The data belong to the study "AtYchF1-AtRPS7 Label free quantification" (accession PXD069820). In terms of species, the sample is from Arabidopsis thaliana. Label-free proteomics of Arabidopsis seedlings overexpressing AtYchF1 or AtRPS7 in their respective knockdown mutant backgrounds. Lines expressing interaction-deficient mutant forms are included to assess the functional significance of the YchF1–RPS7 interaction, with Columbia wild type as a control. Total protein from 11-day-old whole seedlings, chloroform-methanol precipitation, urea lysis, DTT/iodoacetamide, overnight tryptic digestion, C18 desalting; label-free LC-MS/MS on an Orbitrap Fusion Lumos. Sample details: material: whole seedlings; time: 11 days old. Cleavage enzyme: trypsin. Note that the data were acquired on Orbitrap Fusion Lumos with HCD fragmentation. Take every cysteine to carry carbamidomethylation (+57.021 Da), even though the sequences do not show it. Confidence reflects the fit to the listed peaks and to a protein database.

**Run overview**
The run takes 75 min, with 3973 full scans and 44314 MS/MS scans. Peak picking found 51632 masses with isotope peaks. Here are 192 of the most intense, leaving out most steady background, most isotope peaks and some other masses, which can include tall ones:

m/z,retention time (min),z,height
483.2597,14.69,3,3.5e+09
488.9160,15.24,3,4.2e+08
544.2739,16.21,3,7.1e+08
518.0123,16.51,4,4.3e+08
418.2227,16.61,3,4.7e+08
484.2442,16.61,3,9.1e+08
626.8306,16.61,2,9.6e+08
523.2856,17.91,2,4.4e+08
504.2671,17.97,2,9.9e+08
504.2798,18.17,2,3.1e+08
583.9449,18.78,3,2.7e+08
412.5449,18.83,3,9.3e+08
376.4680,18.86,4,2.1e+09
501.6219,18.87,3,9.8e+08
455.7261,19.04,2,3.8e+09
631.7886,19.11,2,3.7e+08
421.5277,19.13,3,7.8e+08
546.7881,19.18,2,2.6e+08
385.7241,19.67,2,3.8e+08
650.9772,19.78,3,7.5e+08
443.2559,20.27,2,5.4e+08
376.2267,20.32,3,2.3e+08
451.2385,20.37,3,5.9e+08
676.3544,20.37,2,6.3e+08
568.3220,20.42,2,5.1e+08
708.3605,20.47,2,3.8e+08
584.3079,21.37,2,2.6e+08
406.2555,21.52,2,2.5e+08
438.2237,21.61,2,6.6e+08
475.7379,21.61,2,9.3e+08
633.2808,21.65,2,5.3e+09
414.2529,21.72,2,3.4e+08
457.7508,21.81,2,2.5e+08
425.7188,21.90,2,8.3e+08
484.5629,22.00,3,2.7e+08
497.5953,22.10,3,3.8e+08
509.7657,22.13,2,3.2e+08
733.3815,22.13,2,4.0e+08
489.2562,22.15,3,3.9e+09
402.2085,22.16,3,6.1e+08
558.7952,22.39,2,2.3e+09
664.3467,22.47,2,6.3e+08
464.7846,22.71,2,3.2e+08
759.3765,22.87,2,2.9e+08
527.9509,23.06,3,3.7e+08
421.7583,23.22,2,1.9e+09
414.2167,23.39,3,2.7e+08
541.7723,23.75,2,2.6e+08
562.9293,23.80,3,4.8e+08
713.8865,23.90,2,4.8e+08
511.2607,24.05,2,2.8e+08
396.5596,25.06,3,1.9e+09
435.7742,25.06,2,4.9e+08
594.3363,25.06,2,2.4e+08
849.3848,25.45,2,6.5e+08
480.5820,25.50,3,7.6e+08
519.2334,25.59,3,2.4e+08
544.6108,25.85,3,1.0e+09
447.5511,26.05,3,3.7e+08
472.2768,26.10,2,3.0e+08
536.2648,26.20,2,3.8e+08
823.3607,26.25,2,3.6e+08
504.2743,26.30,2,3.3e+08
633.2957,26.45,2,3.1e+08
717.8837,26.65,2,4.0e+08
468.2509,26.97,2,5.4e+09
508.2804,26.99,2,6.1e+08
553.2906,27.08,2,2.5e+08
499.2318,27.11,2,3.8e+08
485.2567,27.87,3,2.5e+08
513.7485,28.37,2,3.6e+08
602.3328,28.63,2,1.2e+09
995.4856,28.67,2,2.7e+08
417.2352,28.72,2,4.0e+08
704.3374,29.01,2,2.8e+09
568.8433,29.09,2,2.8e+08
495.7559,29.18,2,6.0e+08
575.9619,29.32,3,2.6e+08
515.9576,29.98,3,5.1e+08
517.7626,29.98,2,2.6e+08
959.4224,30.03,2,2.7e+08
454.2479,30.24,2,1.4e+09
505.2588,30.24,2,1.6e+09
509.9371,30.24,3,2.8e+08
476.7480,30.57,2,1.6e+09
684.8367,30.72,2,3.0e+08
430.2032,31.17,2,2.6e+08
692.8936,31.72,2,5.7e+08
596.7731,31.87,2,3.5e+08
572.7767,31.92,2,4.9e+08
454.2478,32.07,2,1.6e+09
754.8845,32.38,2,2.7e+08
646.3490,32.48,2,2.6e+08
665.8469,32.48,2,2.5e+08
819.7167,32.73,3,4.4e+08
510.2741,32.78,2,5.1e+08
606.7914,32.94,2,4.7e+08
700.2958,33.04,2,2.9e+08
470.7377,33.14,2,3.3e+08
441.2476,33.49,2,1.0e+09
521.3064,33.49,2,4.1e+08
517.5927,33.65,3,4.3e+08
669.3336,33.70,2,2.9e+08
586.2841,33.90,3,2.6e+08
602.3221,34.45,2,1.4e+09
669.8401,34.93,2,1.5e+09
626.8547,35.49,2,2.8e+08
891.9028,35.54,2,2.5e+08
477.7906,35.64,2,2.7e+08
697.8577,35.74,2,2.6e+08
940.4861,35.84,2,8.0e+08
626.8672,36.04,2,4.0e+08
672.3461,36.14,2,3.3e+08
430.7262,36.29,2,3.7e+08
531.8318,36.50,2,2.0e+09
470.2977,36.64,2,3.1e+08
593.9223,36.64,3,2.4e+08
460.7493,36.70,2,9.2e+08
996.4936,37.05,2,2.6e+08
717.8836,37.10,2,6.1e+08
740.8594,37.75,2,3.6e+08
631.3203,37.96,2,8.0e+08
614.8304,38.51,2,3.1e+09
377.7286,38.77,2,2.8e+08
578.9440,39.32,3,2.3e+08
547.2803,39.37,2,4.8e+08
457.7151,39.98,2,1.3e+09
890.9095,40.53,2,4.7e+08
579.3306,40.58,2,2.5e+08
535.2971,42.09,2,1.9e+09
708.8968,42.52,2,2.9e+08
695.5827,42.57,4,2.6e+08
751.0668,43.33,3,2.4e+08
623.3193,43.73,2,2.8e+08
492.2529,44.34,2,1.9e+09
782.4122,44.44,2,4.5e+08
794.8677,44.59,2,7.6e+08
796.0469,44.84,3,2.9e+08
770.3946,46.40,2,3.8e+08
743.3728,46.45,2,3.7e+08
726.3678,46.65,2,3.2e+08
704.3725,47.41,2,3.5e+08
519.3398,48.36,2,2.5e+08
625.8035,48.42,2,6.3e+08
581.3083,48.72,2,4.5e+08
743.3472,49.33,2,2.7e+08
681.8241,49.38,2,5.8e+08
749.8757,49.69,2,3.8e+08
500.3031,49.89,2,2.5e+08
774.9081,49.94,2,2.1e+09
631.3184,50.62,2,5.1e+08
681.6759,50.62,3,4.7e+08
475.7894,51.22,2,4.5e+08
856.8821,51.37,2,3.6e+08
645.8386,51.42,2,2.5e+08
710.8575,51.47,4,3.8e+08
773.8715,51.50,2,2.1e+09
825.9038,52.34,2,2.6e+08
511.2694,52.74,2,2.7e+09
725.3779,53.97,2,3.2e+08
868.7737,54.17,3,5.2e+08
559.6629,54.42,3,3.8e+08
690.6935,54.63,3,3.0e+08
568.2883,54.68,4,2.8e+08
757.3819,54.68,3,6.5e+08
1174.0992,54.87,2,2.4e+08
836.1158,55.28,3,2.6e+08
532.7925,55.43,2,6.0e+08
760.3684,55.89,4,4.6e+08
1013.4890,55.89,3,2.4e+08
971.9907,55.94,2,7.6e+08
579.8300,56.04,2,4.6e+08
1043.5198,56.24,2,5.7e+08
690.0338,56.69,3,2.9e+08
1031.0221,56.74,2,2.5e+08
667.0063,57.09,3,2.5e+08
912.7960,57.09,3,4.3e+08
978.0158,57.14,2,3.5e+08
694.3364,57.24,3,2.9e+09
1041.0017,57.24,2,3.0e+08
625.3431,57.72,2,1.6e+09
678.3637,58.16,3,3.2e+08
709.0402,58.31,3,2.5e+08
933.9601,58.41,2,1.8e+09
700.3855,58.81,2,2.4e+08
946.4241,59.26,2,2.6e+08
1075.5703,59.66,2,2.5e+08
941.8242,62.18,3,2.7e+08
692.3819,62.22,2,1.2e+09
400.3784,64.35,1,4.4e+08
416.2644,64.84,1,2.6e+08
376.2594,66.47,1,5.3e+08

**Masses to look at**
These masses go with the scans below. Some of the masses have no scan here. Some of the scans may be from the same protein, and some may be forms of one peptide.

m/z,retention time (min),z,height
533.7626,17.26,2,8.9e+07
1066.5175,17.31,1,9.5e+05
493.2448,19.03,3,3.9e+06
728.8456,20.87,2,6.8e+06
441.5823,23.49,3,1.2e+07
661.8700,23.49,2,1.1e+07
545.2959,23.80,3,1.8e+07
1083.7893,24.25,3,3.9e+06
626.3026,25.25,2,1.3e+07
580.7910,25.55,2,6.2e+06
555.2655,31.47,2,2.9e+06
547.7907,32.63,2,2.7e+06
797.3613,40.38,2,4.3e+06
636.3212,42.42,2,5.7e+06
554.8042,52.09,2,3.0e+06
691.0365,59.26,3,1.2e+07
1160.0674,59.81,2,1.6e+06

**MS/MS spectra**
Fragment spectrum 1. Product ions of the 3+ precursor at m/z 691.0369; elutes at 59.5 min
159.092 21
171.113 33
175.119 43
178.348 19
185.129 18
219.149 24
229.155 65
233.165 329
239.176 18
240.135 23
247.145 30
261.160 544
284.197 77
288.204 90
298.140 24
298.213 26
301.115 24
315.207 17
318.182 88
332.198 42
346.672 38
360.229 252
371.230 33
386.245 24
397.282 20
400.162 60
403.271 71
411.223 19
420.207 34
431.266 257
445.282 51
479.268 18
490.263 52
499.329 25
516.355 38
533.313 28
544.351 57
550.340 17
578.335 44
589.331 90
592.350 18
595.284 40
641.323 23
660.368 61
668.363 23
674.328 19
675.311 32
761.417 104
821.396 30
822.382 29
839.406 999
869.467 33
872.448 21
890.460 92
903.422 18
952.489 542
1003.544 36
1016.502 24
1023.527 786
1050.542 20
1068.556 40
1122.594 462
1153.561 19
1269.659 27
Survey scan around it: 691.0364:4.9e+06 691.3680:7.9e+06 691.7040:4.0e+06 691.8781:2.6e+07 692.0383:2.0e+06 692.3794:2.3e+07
Ions assigned: 175.12 -> y1, 240.14 -> b2-18, 261.16 -> b5-18(2+), 288.20 -> y2, 298.14 -> internal-PAE, 371.23 -> b3, 411.22 -> internal-IPAE, 490.26 -> y4, 589.33 -> y5, 660.37 -> y6, 668.36 -> b6, 761.42 -> y7, 872.45 -> y8-18, 890.46 -> y8, 1003.54 -> y9, 1050.54 -> b10-18, 1068.56 -> b10
Candidates, best first:
1. EKIPAEIASEIETAVSDLR (confidence 0.99)
Protein: Heat shock 70 kDa protein 9, mitochondrial (HSP70-9, Q8GUM2)
Another precursor seems to contribute: LFVAIFPSFGER, 2+, precursor 691.88. Ions: 360.23 -> b3, 431.27 -> b4, 544.35 -> b5, 595.28 -> y5, 839.41 -> y7, 952.49 -> y8, 1023.53 -> y9, 1122.59 -> y10, 1269.66 -> y11

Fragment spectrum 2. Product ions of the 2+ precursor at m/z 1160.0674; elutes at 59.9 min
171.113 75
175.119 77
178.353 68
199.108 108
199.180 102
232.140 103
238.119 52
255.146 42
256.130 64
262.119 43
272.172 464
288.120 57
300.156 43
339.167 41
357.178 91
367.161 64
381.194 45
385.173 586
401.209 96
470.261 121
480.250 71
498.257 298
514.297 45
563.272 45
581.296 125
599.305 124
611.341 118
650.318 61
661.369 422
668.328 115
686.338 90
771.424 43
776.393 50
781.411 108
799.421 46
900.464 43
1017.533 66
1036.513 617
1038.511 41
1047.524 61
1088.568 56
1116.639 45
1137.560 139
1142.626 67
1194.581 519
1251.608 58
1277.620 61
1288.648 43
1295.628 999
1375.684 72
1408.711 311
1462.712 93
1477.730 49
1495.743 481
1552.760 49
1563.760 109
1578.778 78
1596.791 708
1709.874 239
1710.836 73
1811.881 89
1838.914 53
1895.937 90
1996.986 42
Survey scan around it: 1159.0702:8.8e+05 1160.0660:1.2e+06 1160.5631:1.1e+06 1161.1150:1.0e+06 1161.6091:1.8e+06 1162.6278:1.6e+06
Ions assigned: 175.12 -> y1, 232.14 -> y2, 262.12 -> b3, 1017.53 -> y10, 1088.57 -> y11, 1288.65 -> y13, 1375.68 -> y14, 1462.71 -> y15, 1563.76 -> y16, 1710.84 -> y17, 1811.88 -> y18
Candidates, best first:
1. GFGFVTFTSSEAASSAIQALDGR (confidence 0.90)
Protein: Glycine-rich RNA-binding protein 3, mitochondrial (RBG3, Q9FNR1)
Another precursor seems to contribute: LIPTGEITSITGTPYDFLEPR, 2+, precursor 1160.61. Ions: 272.17 -> y2, 514.30 -> y4, 611.34 -> b6, 661.37 -> y5, 776.39 -> y6, 1036.51 -> y8, 1137.56 -> y9, 1194.58 -> y10, 1295.63 -> y11, 1408.71 -> y12, 1495.74 -> y13, 1596.79 -> y14, 1709.87 -> y15, 1838.91 -> y16, 1895.94 -> y17, 1996.99 -> y18

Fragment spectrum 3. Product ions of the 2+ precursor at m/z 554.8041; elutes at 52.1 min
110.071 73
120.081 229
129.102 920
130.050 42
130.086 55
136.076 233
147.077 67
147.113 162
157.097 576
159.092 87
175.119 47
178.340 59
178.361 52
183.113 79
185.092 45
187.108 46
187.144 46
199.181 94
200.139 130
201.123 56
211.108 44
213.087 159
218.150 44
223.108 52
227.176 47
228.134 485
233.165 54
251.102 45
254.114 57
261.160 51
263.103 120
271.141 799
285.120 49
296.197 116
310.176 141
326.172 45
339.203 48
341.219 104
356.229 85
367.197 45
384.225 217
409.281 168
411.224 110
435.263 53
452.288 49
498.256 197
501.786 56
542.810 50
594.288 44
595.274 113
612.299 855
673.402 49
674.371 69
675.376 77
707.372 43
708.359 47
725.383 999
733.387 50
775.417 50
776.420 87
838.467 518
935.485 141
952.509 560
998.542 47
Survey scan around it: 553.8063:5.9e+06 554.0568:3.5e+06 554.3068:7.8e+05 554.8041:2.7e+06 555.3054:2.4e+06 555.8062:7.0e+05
Ions assigned: 129.10 -> a1, 130.09 -> y1-17, 136.08 -> Imm-Y, 147.11 -> y1, 157.10 -> b1, 199.18 -> internal-LI-28, 200.14 -> internal-NL-28, 227.18 -> internal-LI, 228.13 -> internal-NL, 254.11 -> b2-17, 271.14 -> b2, 310.18 -> y2, 341.22 -> internal-NLI, 356.23 -> a3, 367.20 -> b3-17, 384.23 -> b3, 411.22 -> y3, 498.26 -> y4, 594.29 -> y5-18, 595.27 -> y5-17, 612.30 -> y5, 707.37 -> y6-18, 708.36 -> y6-17, 725.38 -> y6, 838.47 -> y7, 935.49 -> y8-17, 952.51 -> y8
Candidates, best first:
1. [Carbamyl]-LNLINSTYK (confidence 0.85)
2. none of these (confidence 0.15)
Protein: ATP synthase subunit b, chloroplastic (atpF, P56759)

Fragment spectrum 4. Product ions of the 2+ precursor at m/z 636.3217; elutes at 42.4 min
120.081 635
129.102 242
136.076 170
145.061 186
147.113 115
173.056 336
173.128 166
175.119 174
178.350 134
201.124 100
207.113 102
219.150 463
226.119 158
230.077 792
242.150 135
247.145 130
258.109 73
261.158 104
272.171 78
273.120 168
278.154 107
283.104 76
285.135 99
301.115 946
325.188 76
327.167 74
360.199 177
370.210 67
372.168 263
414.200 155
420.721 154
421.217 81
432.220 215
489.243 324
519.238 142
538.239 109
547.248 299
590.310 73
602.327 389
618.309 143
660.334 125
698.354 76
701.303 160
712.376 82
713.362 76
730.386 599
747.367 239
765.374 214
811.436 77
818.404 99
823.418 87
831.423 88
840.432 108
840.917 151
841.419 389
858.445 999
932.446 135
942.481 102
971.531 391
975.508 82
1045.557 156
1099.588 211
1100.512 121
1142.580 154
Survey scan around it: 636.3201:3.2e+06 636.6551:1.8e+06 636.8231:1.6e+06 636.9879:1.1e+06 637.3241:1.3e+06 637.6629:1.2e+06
Ions assigned: 145.06 -> a1, 173.06 -> b1, 175.12 -> y1, 230.08 -> b2, 242.15 -> internal-IQ, 273.12 -> a3, 283.10 -> b3-18, 301.12 -> b3, 360.20 -> y3, 370.21 -> internal-IQQ, 414.20 -> b4, 420.72 -> y7-18(2+), 421.22 -> y7-17(2+), 489.24 -> y4, 602.33 -> y5, 712.38 -> y6-18, 713.36 -> y6-17, 730.39 -> y6, 840.43 -> y7-18, 841.42 -> y7-17, 858.45 -> y7, 971.53 -> y8, 1099.59 -> y10
Candidates, best first:
1. [Carbamyl]-EGAIQQLENAR (confidence 0.90)
Protein: ATP synthase subunit b, chloroplastic (atpF, P56759)

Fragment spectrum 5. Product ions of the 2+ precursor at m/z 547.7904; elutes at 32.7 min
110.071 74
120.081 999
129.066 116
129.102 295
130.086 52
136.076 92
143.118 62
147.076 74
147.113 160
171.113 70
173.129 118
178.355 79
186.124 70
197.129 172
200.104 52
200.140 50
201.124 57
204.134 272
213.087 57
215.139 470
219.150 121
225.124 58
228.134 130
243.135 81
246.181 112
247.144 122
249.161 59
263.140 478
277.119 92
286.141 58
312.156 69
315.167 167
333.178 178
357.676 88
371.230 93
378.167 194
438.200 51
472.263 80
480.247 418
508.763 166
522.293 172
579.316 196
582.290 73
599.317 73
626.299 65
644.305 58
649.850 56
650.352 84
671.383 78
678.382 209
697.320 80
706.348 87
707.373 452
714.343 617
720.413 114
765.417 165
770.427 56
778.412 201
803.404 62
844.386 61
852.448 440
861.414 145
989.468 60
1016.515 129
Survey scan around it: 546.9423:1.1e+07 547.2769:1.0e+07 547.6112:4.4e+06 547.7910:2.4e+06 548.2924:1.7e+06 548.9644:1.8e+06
Ions assigned: 120.08 -> Imm-F, 129.10 -> y1-18, 130.09 -> y1-17, 147.11 -> y1, 215.14 -> a2, 225.12 -> b2-18, 243.14 -> b2, 246.18 -> y2, 312.16 -> b3-18, 522.29 -> y4, 678.38 -> y6, 765.42 -> y7, 852.45 -> y8
Candidates, best first:
1. EISSGVFEVK (confidence 0.99)
Protein: Heat shock 70 kDa protein 9, mitochondrial (HSP70-9, Q8GUM2)

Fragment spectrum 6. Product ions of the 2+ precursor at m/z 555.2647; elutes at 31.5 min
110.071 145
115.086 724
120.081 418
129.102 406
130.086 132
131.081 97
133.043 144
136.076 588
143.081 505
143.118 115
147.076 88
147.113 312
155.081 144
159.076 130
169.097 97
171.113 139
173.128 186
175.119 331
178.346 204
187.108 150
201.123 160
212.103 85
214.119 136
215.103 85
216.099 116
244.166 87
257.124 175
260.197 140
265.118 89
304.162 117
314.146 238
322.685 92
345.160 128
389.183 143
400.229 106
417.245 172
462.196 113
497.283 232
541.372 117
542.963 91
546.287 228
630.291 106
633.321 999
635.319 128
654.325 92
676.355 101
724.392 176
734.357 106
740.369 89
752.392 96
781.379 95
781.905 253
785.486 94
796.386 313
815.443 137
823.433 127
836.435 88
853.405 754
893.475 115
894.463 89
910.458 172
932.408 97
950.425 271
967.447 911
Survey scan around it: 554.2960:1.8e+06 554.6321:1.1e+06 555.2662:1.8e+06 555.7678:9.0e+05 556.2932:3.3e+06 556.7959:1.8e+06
Ions assigned: 115.09 -> a1, 136.08 -> Imm-Y, 143.08 -> b1, 175.12 -> y1, 257.12 -> b2, 304.16 -> y2, 314.15 -> b3, 417.25 -> y3, 546.29 -> y4, 633.32 -> y5, 796.39 -> y6, 853.41 -> y7, 950.43 -> y8-17, 967.45 -> y8
Candidates, best first:
1. [Carbamyl]-VNGYSEIER (confidence 0.85)
2. none of these (confidence 0.15)
Protein: ATP synthase subunit b, chloroplastic (atpF, P56759)

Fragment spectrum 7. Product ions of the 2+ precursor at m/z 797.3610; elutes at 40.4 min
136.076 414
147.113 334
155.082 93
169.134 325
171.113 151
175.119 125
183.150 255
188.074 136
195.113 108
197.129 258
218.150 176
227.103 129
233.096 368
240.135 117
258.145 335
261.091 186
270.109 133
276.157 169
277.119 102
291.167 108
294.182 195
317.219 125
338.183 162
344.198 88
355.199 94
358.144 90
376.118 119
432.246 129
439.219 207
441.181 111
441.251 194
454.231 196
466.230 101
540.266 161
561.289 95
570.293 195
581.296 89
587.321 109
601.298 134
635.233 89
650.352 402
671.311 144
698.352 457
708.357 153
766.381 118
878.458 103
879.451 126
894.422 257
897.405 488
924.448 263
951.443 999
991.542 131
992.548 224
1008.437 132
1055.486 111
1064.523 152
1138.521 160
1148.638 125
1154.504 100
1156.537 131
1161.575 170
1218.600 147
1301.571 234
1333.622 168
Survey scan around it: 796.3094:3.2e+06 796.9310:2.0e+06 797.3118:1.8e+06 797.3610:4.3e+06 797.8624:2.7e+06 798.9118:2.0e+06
Ions assigned: 147.11 -> y1, 218.15 -> y2, 233.10 -> a2, 261.09 -> b2, 270.11 -> internal-DGP, 317.22 -> y3, 376.12 -> b3, 432.25 -> y4, 561.29 -> y5, 581.30 -> y11(2+), 601.30 -> internal-PIGGEF, 708.36 -> y6, 894.42 -> y8, 951.44 -> y9, 1064.52 -> y10, 1161.58 -> y11, 1218.60 -> y12, 1333.62 -> y13
Candidates, best first:
1. MEDGPIGGEFEDVAK (confidence 0.99)
Protein: Glycine-rich RNA-binding protein 3, mitochondrial (RBG3, Q9FNR1)
Another precursor seems to contribute: VASSTGVILDPVYSGK, 2+, precursor 796.93. Ions: 171.11 -> b2, 258.15 -> b3, 291.17 -> y3, 454.23 -> y4, 650.35 -> y6, 878.46 -> y8, 991.54 -> y9

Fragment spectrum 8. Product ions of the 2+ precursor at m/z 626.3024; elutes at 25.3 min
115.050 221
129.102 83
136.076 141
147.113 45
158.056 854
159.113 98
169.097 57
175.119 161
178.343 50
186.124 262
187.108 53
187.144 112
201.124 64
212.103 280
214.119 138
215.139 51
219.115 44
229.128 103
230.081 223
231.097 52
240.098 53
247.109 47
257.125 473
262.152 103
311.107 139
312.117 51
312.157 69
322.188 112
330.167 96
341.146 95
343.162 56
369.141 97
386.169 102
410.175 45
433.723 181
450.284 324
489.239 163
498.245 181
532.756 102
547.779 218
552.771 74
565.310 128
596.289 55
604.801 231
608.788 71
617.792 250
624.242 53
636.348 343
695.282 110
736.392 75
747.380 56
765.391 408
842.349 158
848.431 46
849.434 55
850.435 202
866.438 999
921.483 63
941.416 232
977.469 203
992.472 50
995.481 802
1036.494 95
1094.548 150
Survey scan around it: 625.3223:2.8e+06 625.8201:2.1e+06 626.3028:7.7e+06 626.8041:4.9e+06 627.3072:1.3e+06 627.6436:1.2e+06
Ions assigned: 158.06 -> b1, 175.12 -> y1, 229.13 -> a2, 231.10 -> internal-ET, 240.10 -> b2-17, 257.13 -> b2, 312.16 -> internal-VET-18, 322.19 -> y2, 330.17 -> internal-VET, 369.14 -> b3-17, 386.17 -> b3, 433.72 -> y7(2+), 450.28 -> y3, 489.24 -> y8-18(2+), 498.25 -> y8(2+), 547.78 -> y9(2+), 565.31 -> y4, 617.79 -> parent-17(2+), 636.35 -> y5, 747.38 -> y6-18, 765.39 -> y6, 848.43 -> y7-18, 866.44 -> y7, 977.47 -> y8-18, 995.48 -> y8, 1094.55 -> y9
Candidates, best first:
1. [Carbamyl]-NVETEADKFR (confidence 0.85)
2. none of these (confidence 0.15)
Protein: ATP synthase subunit b, chloroplastic (atpF, P56759)

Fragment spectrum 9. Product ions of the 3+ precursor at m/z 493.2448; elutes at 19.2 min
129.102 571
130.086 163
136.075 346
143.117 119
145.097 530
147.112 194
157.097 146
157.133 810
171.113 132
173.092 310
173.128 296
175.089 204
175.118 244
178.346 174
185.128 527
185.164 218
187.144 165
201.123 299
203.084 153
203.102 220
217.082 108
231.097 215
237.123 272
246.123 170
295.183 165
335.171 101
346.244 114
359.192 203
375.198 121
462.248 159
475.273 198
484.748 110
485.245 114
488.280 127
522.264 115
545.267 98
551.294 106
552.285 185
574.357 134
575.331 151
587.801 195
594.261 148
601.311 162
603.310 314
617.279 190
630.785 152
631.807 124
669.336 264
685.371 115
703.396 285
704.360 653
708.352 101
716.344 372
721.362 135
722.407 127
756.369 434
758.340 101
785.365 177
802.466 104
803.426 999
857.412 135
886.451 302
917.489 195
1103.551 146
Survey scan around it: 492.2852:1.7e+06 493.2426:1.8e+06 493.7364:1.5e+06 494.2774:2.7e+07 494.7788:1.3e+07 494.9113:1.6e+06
Ions assigned: 129.10 -> y1-18, 130.09 -> y1-17, 145.10 -> a2, 147.11 -> y1, 173.09 -> b2, 201.12 -> y2-17, 346.24 -> y3, 552.29 -> y10(2+), 574.36 -> y5, 587.80 -> y11(2+), 630.79 -> b12(2+), 703.40 -> y6, 802.47 -> y7, 917.49 -> y8, 1103.55 -> y10
Candidates, best first:
1. TAMAGEDVEDIKAK (confidence 0.99)
Protein: Heat shock 70 kDa protein 9, mitochondrial (HSP70-9, Q8GUM2)

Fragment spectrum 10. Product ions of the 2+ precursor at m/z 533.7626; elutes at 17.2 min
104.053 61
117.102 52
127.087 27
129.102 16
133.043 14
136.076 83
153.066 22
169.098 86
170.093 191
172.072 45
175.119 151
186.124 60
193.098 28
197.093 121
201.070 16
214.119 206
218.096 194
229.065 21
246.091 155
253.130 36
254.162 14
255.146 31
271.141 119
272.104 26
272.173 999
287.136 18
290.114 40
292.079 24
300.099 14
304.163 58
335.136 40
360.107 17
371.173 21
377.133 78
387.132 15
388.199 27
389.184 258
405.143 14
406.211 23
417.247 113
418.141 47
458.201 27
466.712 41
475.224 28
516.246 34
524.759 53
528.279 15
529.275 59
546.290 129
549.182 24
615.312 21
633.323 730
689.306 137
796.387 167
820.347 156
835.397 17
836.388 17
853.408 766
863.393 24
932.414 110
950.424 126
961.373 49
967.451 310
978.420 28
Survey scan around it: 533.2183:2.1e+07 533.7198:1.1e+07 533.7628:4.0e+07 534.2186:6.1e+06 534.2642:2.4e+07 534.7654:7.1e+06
Against scan 6, the neutral mass is about 43.00 Da lighter. The peaks in common include scan 6's y1, y2, y3, y4, y5, y6, y7 and y8. Moved by the same mass: scan 6's b2 to 214.12, b3 to 271.14.
Ions assigned: 136.08 -> Imm-Y, 172.07 -> internal-NG, 175.12 -> y1, 186.12 -> a2, 197.09 -> b2-17, 214.12 -> b2, 253.13 -> b3-18, 271.14 -> b3, 287.14 -> y2-17, 304.16 -> y2, 335.14 -> internal-NGY, 417.25 -> y3, 475.22 -> y8-18(2+), 524.76 -> parent-18(2+), 528.28 -> y4-18, 546.29 -> y4, 615.31 -> y5-18, 633.32 -> y5, 796.39 -> y6, 835.40 -> y7-18, 836.39 -> y7-17, 853.41 -> y7, 950.42 -> y8-17, 967.45 -> y8
Candidates, best first:
1. VNGYSEIER (confidence 0.99)
Protein: ATP synthase subunit b, chloroplastic (atpF, P56759)
Another precursor seems to contribute: NMMCAADPR, 2+, precursor 533.22. Ions: 246.09 -> b2, 272.17 -> y2, 377.13 -> b3, 529.28 -> y5, 689.31 -> y6, 820.35 -> y7

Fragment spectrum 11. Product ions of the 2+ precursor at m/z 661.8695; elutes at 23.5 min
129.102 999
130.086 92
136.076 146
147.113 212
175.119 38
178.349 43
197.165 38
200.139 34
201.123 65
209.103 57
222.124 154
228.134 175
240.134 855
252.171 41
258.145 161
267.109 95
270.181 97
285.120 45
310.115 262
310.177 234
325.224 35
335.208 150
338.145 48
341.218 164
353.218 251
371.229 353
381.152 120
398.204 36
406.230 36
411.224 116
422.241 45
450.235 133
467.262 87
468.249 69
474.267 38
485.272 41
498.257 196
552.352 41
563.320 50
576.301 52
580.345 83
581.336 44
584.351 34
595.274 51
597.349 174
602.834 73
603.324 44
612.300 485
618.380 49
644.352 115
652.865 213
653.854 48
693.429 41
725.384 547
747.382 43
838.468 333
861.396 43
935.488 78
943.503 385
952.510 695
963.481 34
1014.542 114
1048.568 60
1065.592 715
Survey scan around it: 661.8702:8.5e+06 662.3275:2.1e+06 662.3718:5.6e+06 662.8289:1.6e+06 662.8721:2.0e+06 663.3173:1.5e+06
Relative to scan 3, this peptide measures about 214.13 Da heavier. Shared peaks include scan 3's y1, y2, y3, y4, y5, y6, y7 and y8. Moved by the same mass: scan 3's b1 to 371.23 (b3 here), b2 to 485.27 (b4 here).
Ions assigned: 129.10 -> y1-18, 130.09 -> y1-17, 136.08 -> Imm-Y, 147.11 -> y1, 200.14 -> internal-LN-28, 228.13 -> internal-LN, 240.13 -> b2-18, 258.15 -> b2, 310.18 -> y2, 341.22 -> internal-LNL, 353.22 -> b3-18, 371.23 -> b3, 411.22 -> y3, 467.26 -> b4-18, 468.25 -> b4-17, 485.27 -> b4, 498.26 -> y4, 580.35 -> b5-18, 595.27 -> y5-17, 597.35 -> y10(2+), 612.30 -> y5, 652.87 -> parent-18(2+), 693.43 -> b6-18, 725.38 -> y6, 838.47 -> y7, 935.49 -> y8-17, 952.51 -> y8, 1048.57 -> y9-17, 1065.59 -> y9
Candidates, best first:
1. EKLNLINSTYK (confidence 0.99)
Protein: ATP synthase subunit b, chloroplastic (atpF, P56759)

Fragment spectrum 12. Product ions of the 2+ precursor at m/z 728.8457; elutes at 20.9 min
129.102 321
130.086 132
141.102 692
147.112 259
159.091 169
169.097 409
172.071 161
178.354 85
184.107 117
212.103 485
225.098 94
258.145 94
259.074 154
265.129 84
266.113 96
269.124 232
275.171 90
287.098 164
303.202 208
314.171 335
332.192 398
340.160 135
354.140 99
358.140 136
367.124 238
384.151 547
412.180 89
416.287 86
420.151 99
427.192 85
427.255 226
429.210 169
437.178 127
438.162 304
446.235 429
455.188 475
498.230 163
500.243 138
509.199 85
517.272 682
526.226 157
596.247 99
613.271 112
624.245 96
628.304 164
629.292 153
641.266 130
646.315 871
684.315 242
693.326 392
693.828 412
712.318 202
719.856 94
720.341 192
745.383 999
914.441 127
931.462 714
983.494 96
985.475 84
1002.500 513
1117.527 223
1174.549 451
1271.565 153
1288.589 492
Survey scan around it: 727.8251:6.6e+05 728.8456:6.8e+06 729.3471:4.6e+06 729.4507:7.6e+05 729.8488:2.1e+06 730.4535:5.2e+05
Ions assigned: 129.10 -> y1-18, 130.09 -> y1-17, 141.10 -> a2, 147.11 -> y1, 159.09 -> Imm-W, 169.10 -> b2, 172.07 -> internal-NG, 184.11 -> internal-PN-28, 212.10 -> internal-PN, 258.15 -> y2-17, 265.13 -> b3-18, 266.11 -> b3-17, 269.12 -> internal-PNG, 275.17 -> y2, 287.10 -> internal-NGD, 332.19 -> y3, 340.16 -> b4, 384.15 -> internal-PNGD, 427.19 -> a5, 429.21 -> y4-17, 437.18 -> b5-18, 438.16 -> b5-17, 446.24 -> y4, 455.19 -> b5, 498.23 -> a6, 500.24 -> y5-17, 509.20 -> b6-17, 517.27 -> y5, 526.23 -> b6, 628.30 -> y6-18, 629.29 -> y6-17, 641.27 -> internal-PNGDAW, 646.32 -> y6, 684.32 -> y13-18(2+), 693.33 -> y13(2+), 693.83 -> y13(2+) 13C, 745.38 -> y7, 914.44 -> y8-17, 931.46 -> y8, 985.48 -> y9-17, 1002.50 -> y9, 1117.53 -> y10, 1174.55 -> y11, 1271.57 -> y12-17, 1288.59 -> y12
Candidates, best first:
1. APNGDAWVEANGQK (confidence 0.99)
Protein: Heat shock 70 kDa protein 9, mitochondrial (HSP70-9, Q8GUM2)

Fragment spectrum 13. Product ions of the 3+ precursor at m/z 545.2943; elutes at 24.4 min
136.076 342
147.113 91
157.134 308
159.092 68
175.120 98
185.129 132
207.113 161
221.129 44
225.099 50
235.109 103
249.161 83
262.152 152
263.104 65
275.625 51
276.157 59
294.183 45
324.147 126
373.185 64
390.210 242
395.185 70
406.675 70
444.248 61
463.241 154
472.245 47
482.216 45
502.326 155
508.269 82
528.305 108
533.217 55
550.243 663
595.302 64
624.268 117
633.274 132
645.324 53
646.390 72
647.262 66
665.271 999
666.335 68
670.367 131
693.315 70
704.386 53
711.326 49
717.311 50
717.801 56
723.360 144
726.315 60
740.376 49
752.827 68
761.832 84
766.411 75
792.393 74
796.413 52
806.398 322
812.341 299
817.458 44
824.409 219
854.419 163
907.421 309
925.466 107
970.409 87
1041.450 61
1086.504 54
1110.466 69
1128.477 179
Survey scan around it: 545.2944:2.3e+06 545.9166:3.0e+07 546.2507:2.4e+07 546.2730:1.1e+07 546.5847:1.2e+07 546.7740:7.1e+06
Ions assigned: 147.11 -> y1, 670.37 -> b6, 766.41 -> y7
Candidates, best first:
1. RQAVTNPTNTIFGSK (confidence 0.60)
2. none of these (confidence 0.40)
Protein: Heat shock 70 kDa protein 9, mitochondrial (HSP70-9, Q8GUM2), if the peptide is right
Another precursor seems to contribute: LAWHSAGTFDCQSR, 3+, precursor 545.92. Ions: 175.12 -> y1, 185.13 -> b2, 262.15 -> y2, 390.21 -> y3, 508.27 -> b4, 550.24 -> y4, 595.30 -> b5, 665.27 -> y5, 666.34 -> b6, 723.36 -> b7, 812.34 -> y6, 824.41 -> b8, 970.41 -> y8, 1086.50 -> b10, 1128.48 -> y10

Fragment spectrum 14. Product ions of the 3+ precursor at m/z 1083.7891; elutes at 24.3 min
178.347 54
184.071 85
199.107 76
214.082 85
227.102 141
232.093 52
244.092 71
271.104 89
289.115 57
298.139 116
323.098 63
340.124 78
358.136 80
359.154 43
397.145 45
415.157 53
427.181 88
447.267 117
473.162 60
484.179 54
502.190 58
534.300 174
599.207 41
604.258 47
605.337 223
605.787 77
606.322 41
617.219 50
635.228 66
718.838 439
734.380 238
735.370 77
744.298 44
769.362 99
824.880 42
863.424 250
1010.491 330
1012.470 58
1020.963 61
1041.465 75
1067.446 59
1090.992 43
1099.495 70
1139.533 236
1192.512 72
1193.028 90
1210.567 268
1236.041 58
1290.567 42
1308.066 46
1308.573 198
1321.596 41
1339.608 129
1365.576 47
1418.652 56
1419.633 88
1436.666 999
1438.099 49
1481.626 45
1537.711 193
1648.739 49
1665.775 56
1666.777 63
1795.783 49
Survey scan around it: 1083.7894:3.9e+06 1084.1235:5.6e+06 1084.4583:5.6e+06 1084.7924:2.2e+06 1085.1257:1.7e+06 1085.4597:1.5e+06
Ions assigned: 184.07 -> b3-18, 199.11 -> internal-TP, 214.08 -> internal-SGS-18, 227.10 -> internal-PE, 232.09 -> internal-SGS, 244.09 -> internal-GEG, 271.10 -> b4-18, 289.12 -> b4, 298.14 -> internal-PEA, 358.14 -> b5-18, 359.15 -> internal-TEQ, 415.16 -> b6-18, 427.18 -> internal-PEAE, 447.27 -> y4, 502.19 -> b7-18, 534.30 -> y5, 605.34 -> y6, 605.79 -> y11(2+), 617.22 -> b8-18, 635.23 -> b8, 718.84 -> y13(2+), 734.38 -> y7, 769.36 -> y14(2+), 824.88 -> y15-17(2+), 863.42 -> y8, 1010.49 -> y9, 1090.99 -> y21-17(2+), 1099.50 -> y21(2+), 1139.53 -> y10, 1210.57 -> y11, 1236.04 -> y24(2+), 1308.07 -> y26(2+), 1321.60 -> y12-18, 1339.61 -> y12, 1365.58 -> y27(2+), 1418.65 -> y13-18, 1419.63 -> y13-17, 1436.67 -> y13, 1537.71 -> y14, 1648.74 -> y15-17, 1665.78 -> y15, 1666.78 -> y15 13C
Candidates, best first:
1. GSGSSGSDGSSGEGTSGTEQTPEAEFEEASGSRK (confidence 0.99)
Protein: Heat shock 70 kDa protein 9, mitochondrial (HSP70-9, Q8GUM2)

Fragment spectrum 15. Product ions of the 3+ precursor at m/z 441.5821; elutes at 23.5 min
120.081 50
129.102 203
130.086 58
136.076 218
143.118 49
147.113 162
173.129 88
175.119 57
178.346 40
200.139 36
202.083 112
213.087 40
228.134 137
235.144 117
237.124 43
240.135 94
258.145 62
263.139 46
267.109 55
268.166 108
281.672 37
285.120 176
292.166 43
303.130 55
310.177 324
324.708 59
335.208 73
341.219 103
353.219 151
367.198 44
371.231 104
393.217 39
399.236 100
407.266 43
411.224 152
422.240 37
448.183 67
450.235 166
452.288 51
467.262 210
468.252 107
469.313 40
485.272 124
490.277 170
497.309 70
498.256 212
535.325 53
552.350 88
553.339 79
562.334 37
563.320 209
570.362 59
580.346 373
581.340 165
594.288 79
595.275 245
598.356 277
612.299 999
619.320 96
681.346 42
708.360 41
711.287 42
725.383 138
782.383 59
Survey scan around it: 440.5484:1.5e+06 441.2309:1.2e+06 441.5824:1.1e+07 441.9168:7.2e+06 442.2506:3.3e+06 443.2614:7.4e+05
The same neutral mass as scan 11, at another charge and at about the same time. Recurring here: that scan's b3, b4, y1, y2, y3, y4, y5 and y6.
Ions assigned: 129.10 -> y1-18, 130.09 -> y1-17, 136.08 -> Imm-Y, 147.11 -> y1, 200.14 -> internal-LN-28, 202.08 -> internal-NS, 228.13 -> internal-LN, 240.14 -> b2-18, 258.15 -> b2, 285.12 -> internal-NST-18, 292.17 -> y2-18, 303.13 -> internal-NST, 310.18 -> y2, 341.22 -> internal-LNL, 353.22 -> b3-18, 371.23 -> b3, 393.22 -> y3-18, 411.22 -> y3, 467.26 -> b4-18, 469.31 -> internal-KLNL, 485.27 -> b4, 498.26 -> y4, 570.36 -> a5, 580.35 -> b5-18, 594.29 -> y5-18, 595.28 -> y5-17, 598.36 -> b5, 612.30 -> y5, 708.36 -> y6-17, 725.38 -> y6
Candidates, best first:
1. EKLNLINSTYK (confidence 0.99)
Protein: ATP synthase subunit b, chloroplastic (atpF, P56759)

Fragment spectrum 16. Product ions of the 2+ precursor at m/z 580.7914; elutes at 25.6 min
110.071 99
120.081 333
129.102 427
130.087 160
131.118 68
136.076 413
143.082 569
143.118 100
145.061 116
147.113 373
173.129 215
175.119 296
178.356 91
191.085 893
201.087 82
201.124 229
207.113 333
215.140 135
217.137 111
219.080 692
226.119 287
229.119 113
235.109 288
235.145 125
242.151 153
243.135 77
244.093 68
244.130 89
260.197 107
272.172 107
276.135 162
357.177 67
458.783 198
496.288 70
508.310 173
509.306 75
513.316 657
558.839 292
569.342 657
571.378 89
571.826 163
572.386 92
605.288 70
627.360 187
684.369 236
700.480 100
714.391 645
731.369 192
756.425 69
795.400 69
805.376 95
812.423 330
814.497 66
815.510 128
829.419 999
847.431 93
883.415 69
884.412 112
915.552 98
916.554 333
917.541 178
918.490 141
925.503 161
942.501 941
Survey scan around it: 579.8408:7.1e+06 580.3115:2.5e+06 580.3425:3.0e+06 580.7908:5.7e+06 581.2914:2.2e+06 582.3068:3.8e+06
Ions assigned: 175.12 -> y1, 191.09 -> a2, 219.08 -> b2, 496.29 -> y4-17, 513.32 -> y4, 627.36 -> y5, 714.39 -> y6, 829.42 -> y7, 942.50 -> y8
Candidates, best first:
1. SMLDSNPQLR (confidence 0.99)
Protein: Ubiquitin domain-containing protein DSK2b (DSK2B, Q9SII8)

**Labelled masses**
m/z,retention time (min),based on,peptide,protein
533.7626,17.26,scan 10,VNGYSEIER,atpF
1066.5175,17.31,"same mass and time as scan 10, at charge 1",VNGYSEIER,atpF
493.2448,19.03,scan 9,TAMAGEDVEDIKAK,HSP70-9
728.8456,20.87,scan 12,APNGDAWVEANGQK,HSP70-9
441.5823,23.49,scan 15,EKLNLINSTYK,atpF
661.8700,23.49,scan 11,EKLNLINSTYK,atpF
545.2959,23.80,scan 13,RQAVTNPTNTIFGSK (uncertain),"HSP70-9, if the peptide is right"
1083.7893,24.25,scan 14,GSGSSGSDGSSGEGTSGTEQTPEAEFEEASGSRK,HSP70-9
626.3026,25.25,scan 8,[Carbamyl]-NVETEADKFR,atpF
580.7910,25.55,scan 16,SMLDSNPQLR,DSK2B
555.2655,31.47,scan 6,[Carbamyl]-VNGYSEIER,atpF
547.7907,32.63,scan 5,EISSGVFEVK,HSP70-9
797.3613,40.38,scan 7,MEDGPIGGEFEDVAK,RBG3
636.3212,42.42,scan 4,[Carbamyl]-EGAIQQLENAR,atpF
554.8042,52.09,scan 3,[Carbamyl]-LNLINSTYK,atpF
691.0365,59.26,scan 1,EKIPAEIASEIETAVSDLR,HSP70-9
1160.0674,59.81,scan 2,GFGFVTFTSSEAASSAIQALDGR,RBG3

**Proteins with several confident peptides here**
- Scans 1, 5, 9, 12 and 14: 5 peptides of Heat shock 70 kDa protein 9, mitochondrial (HSP70-9, Q8GUM2). These scans cover residues 146-159, 254-263, 599-631 and 649-682 of its 682 residues. Scan 13 may belong here too.
- Scans 2 and 7: 2 peptides of Glycine-rich RNA-binding protein 3, mitochondrial (RBG3, Q9FNR1). These scans cover residues 82-104 and 293-307 of its 309 residues.
- Scans 3, 4, 6, 8, 10, 11 and 15: 5 peptides of ATP synthase subunit b, chloroplastic (atpF, P56759). These scans cover residues 72-82 and 87-116 of its 184 residues.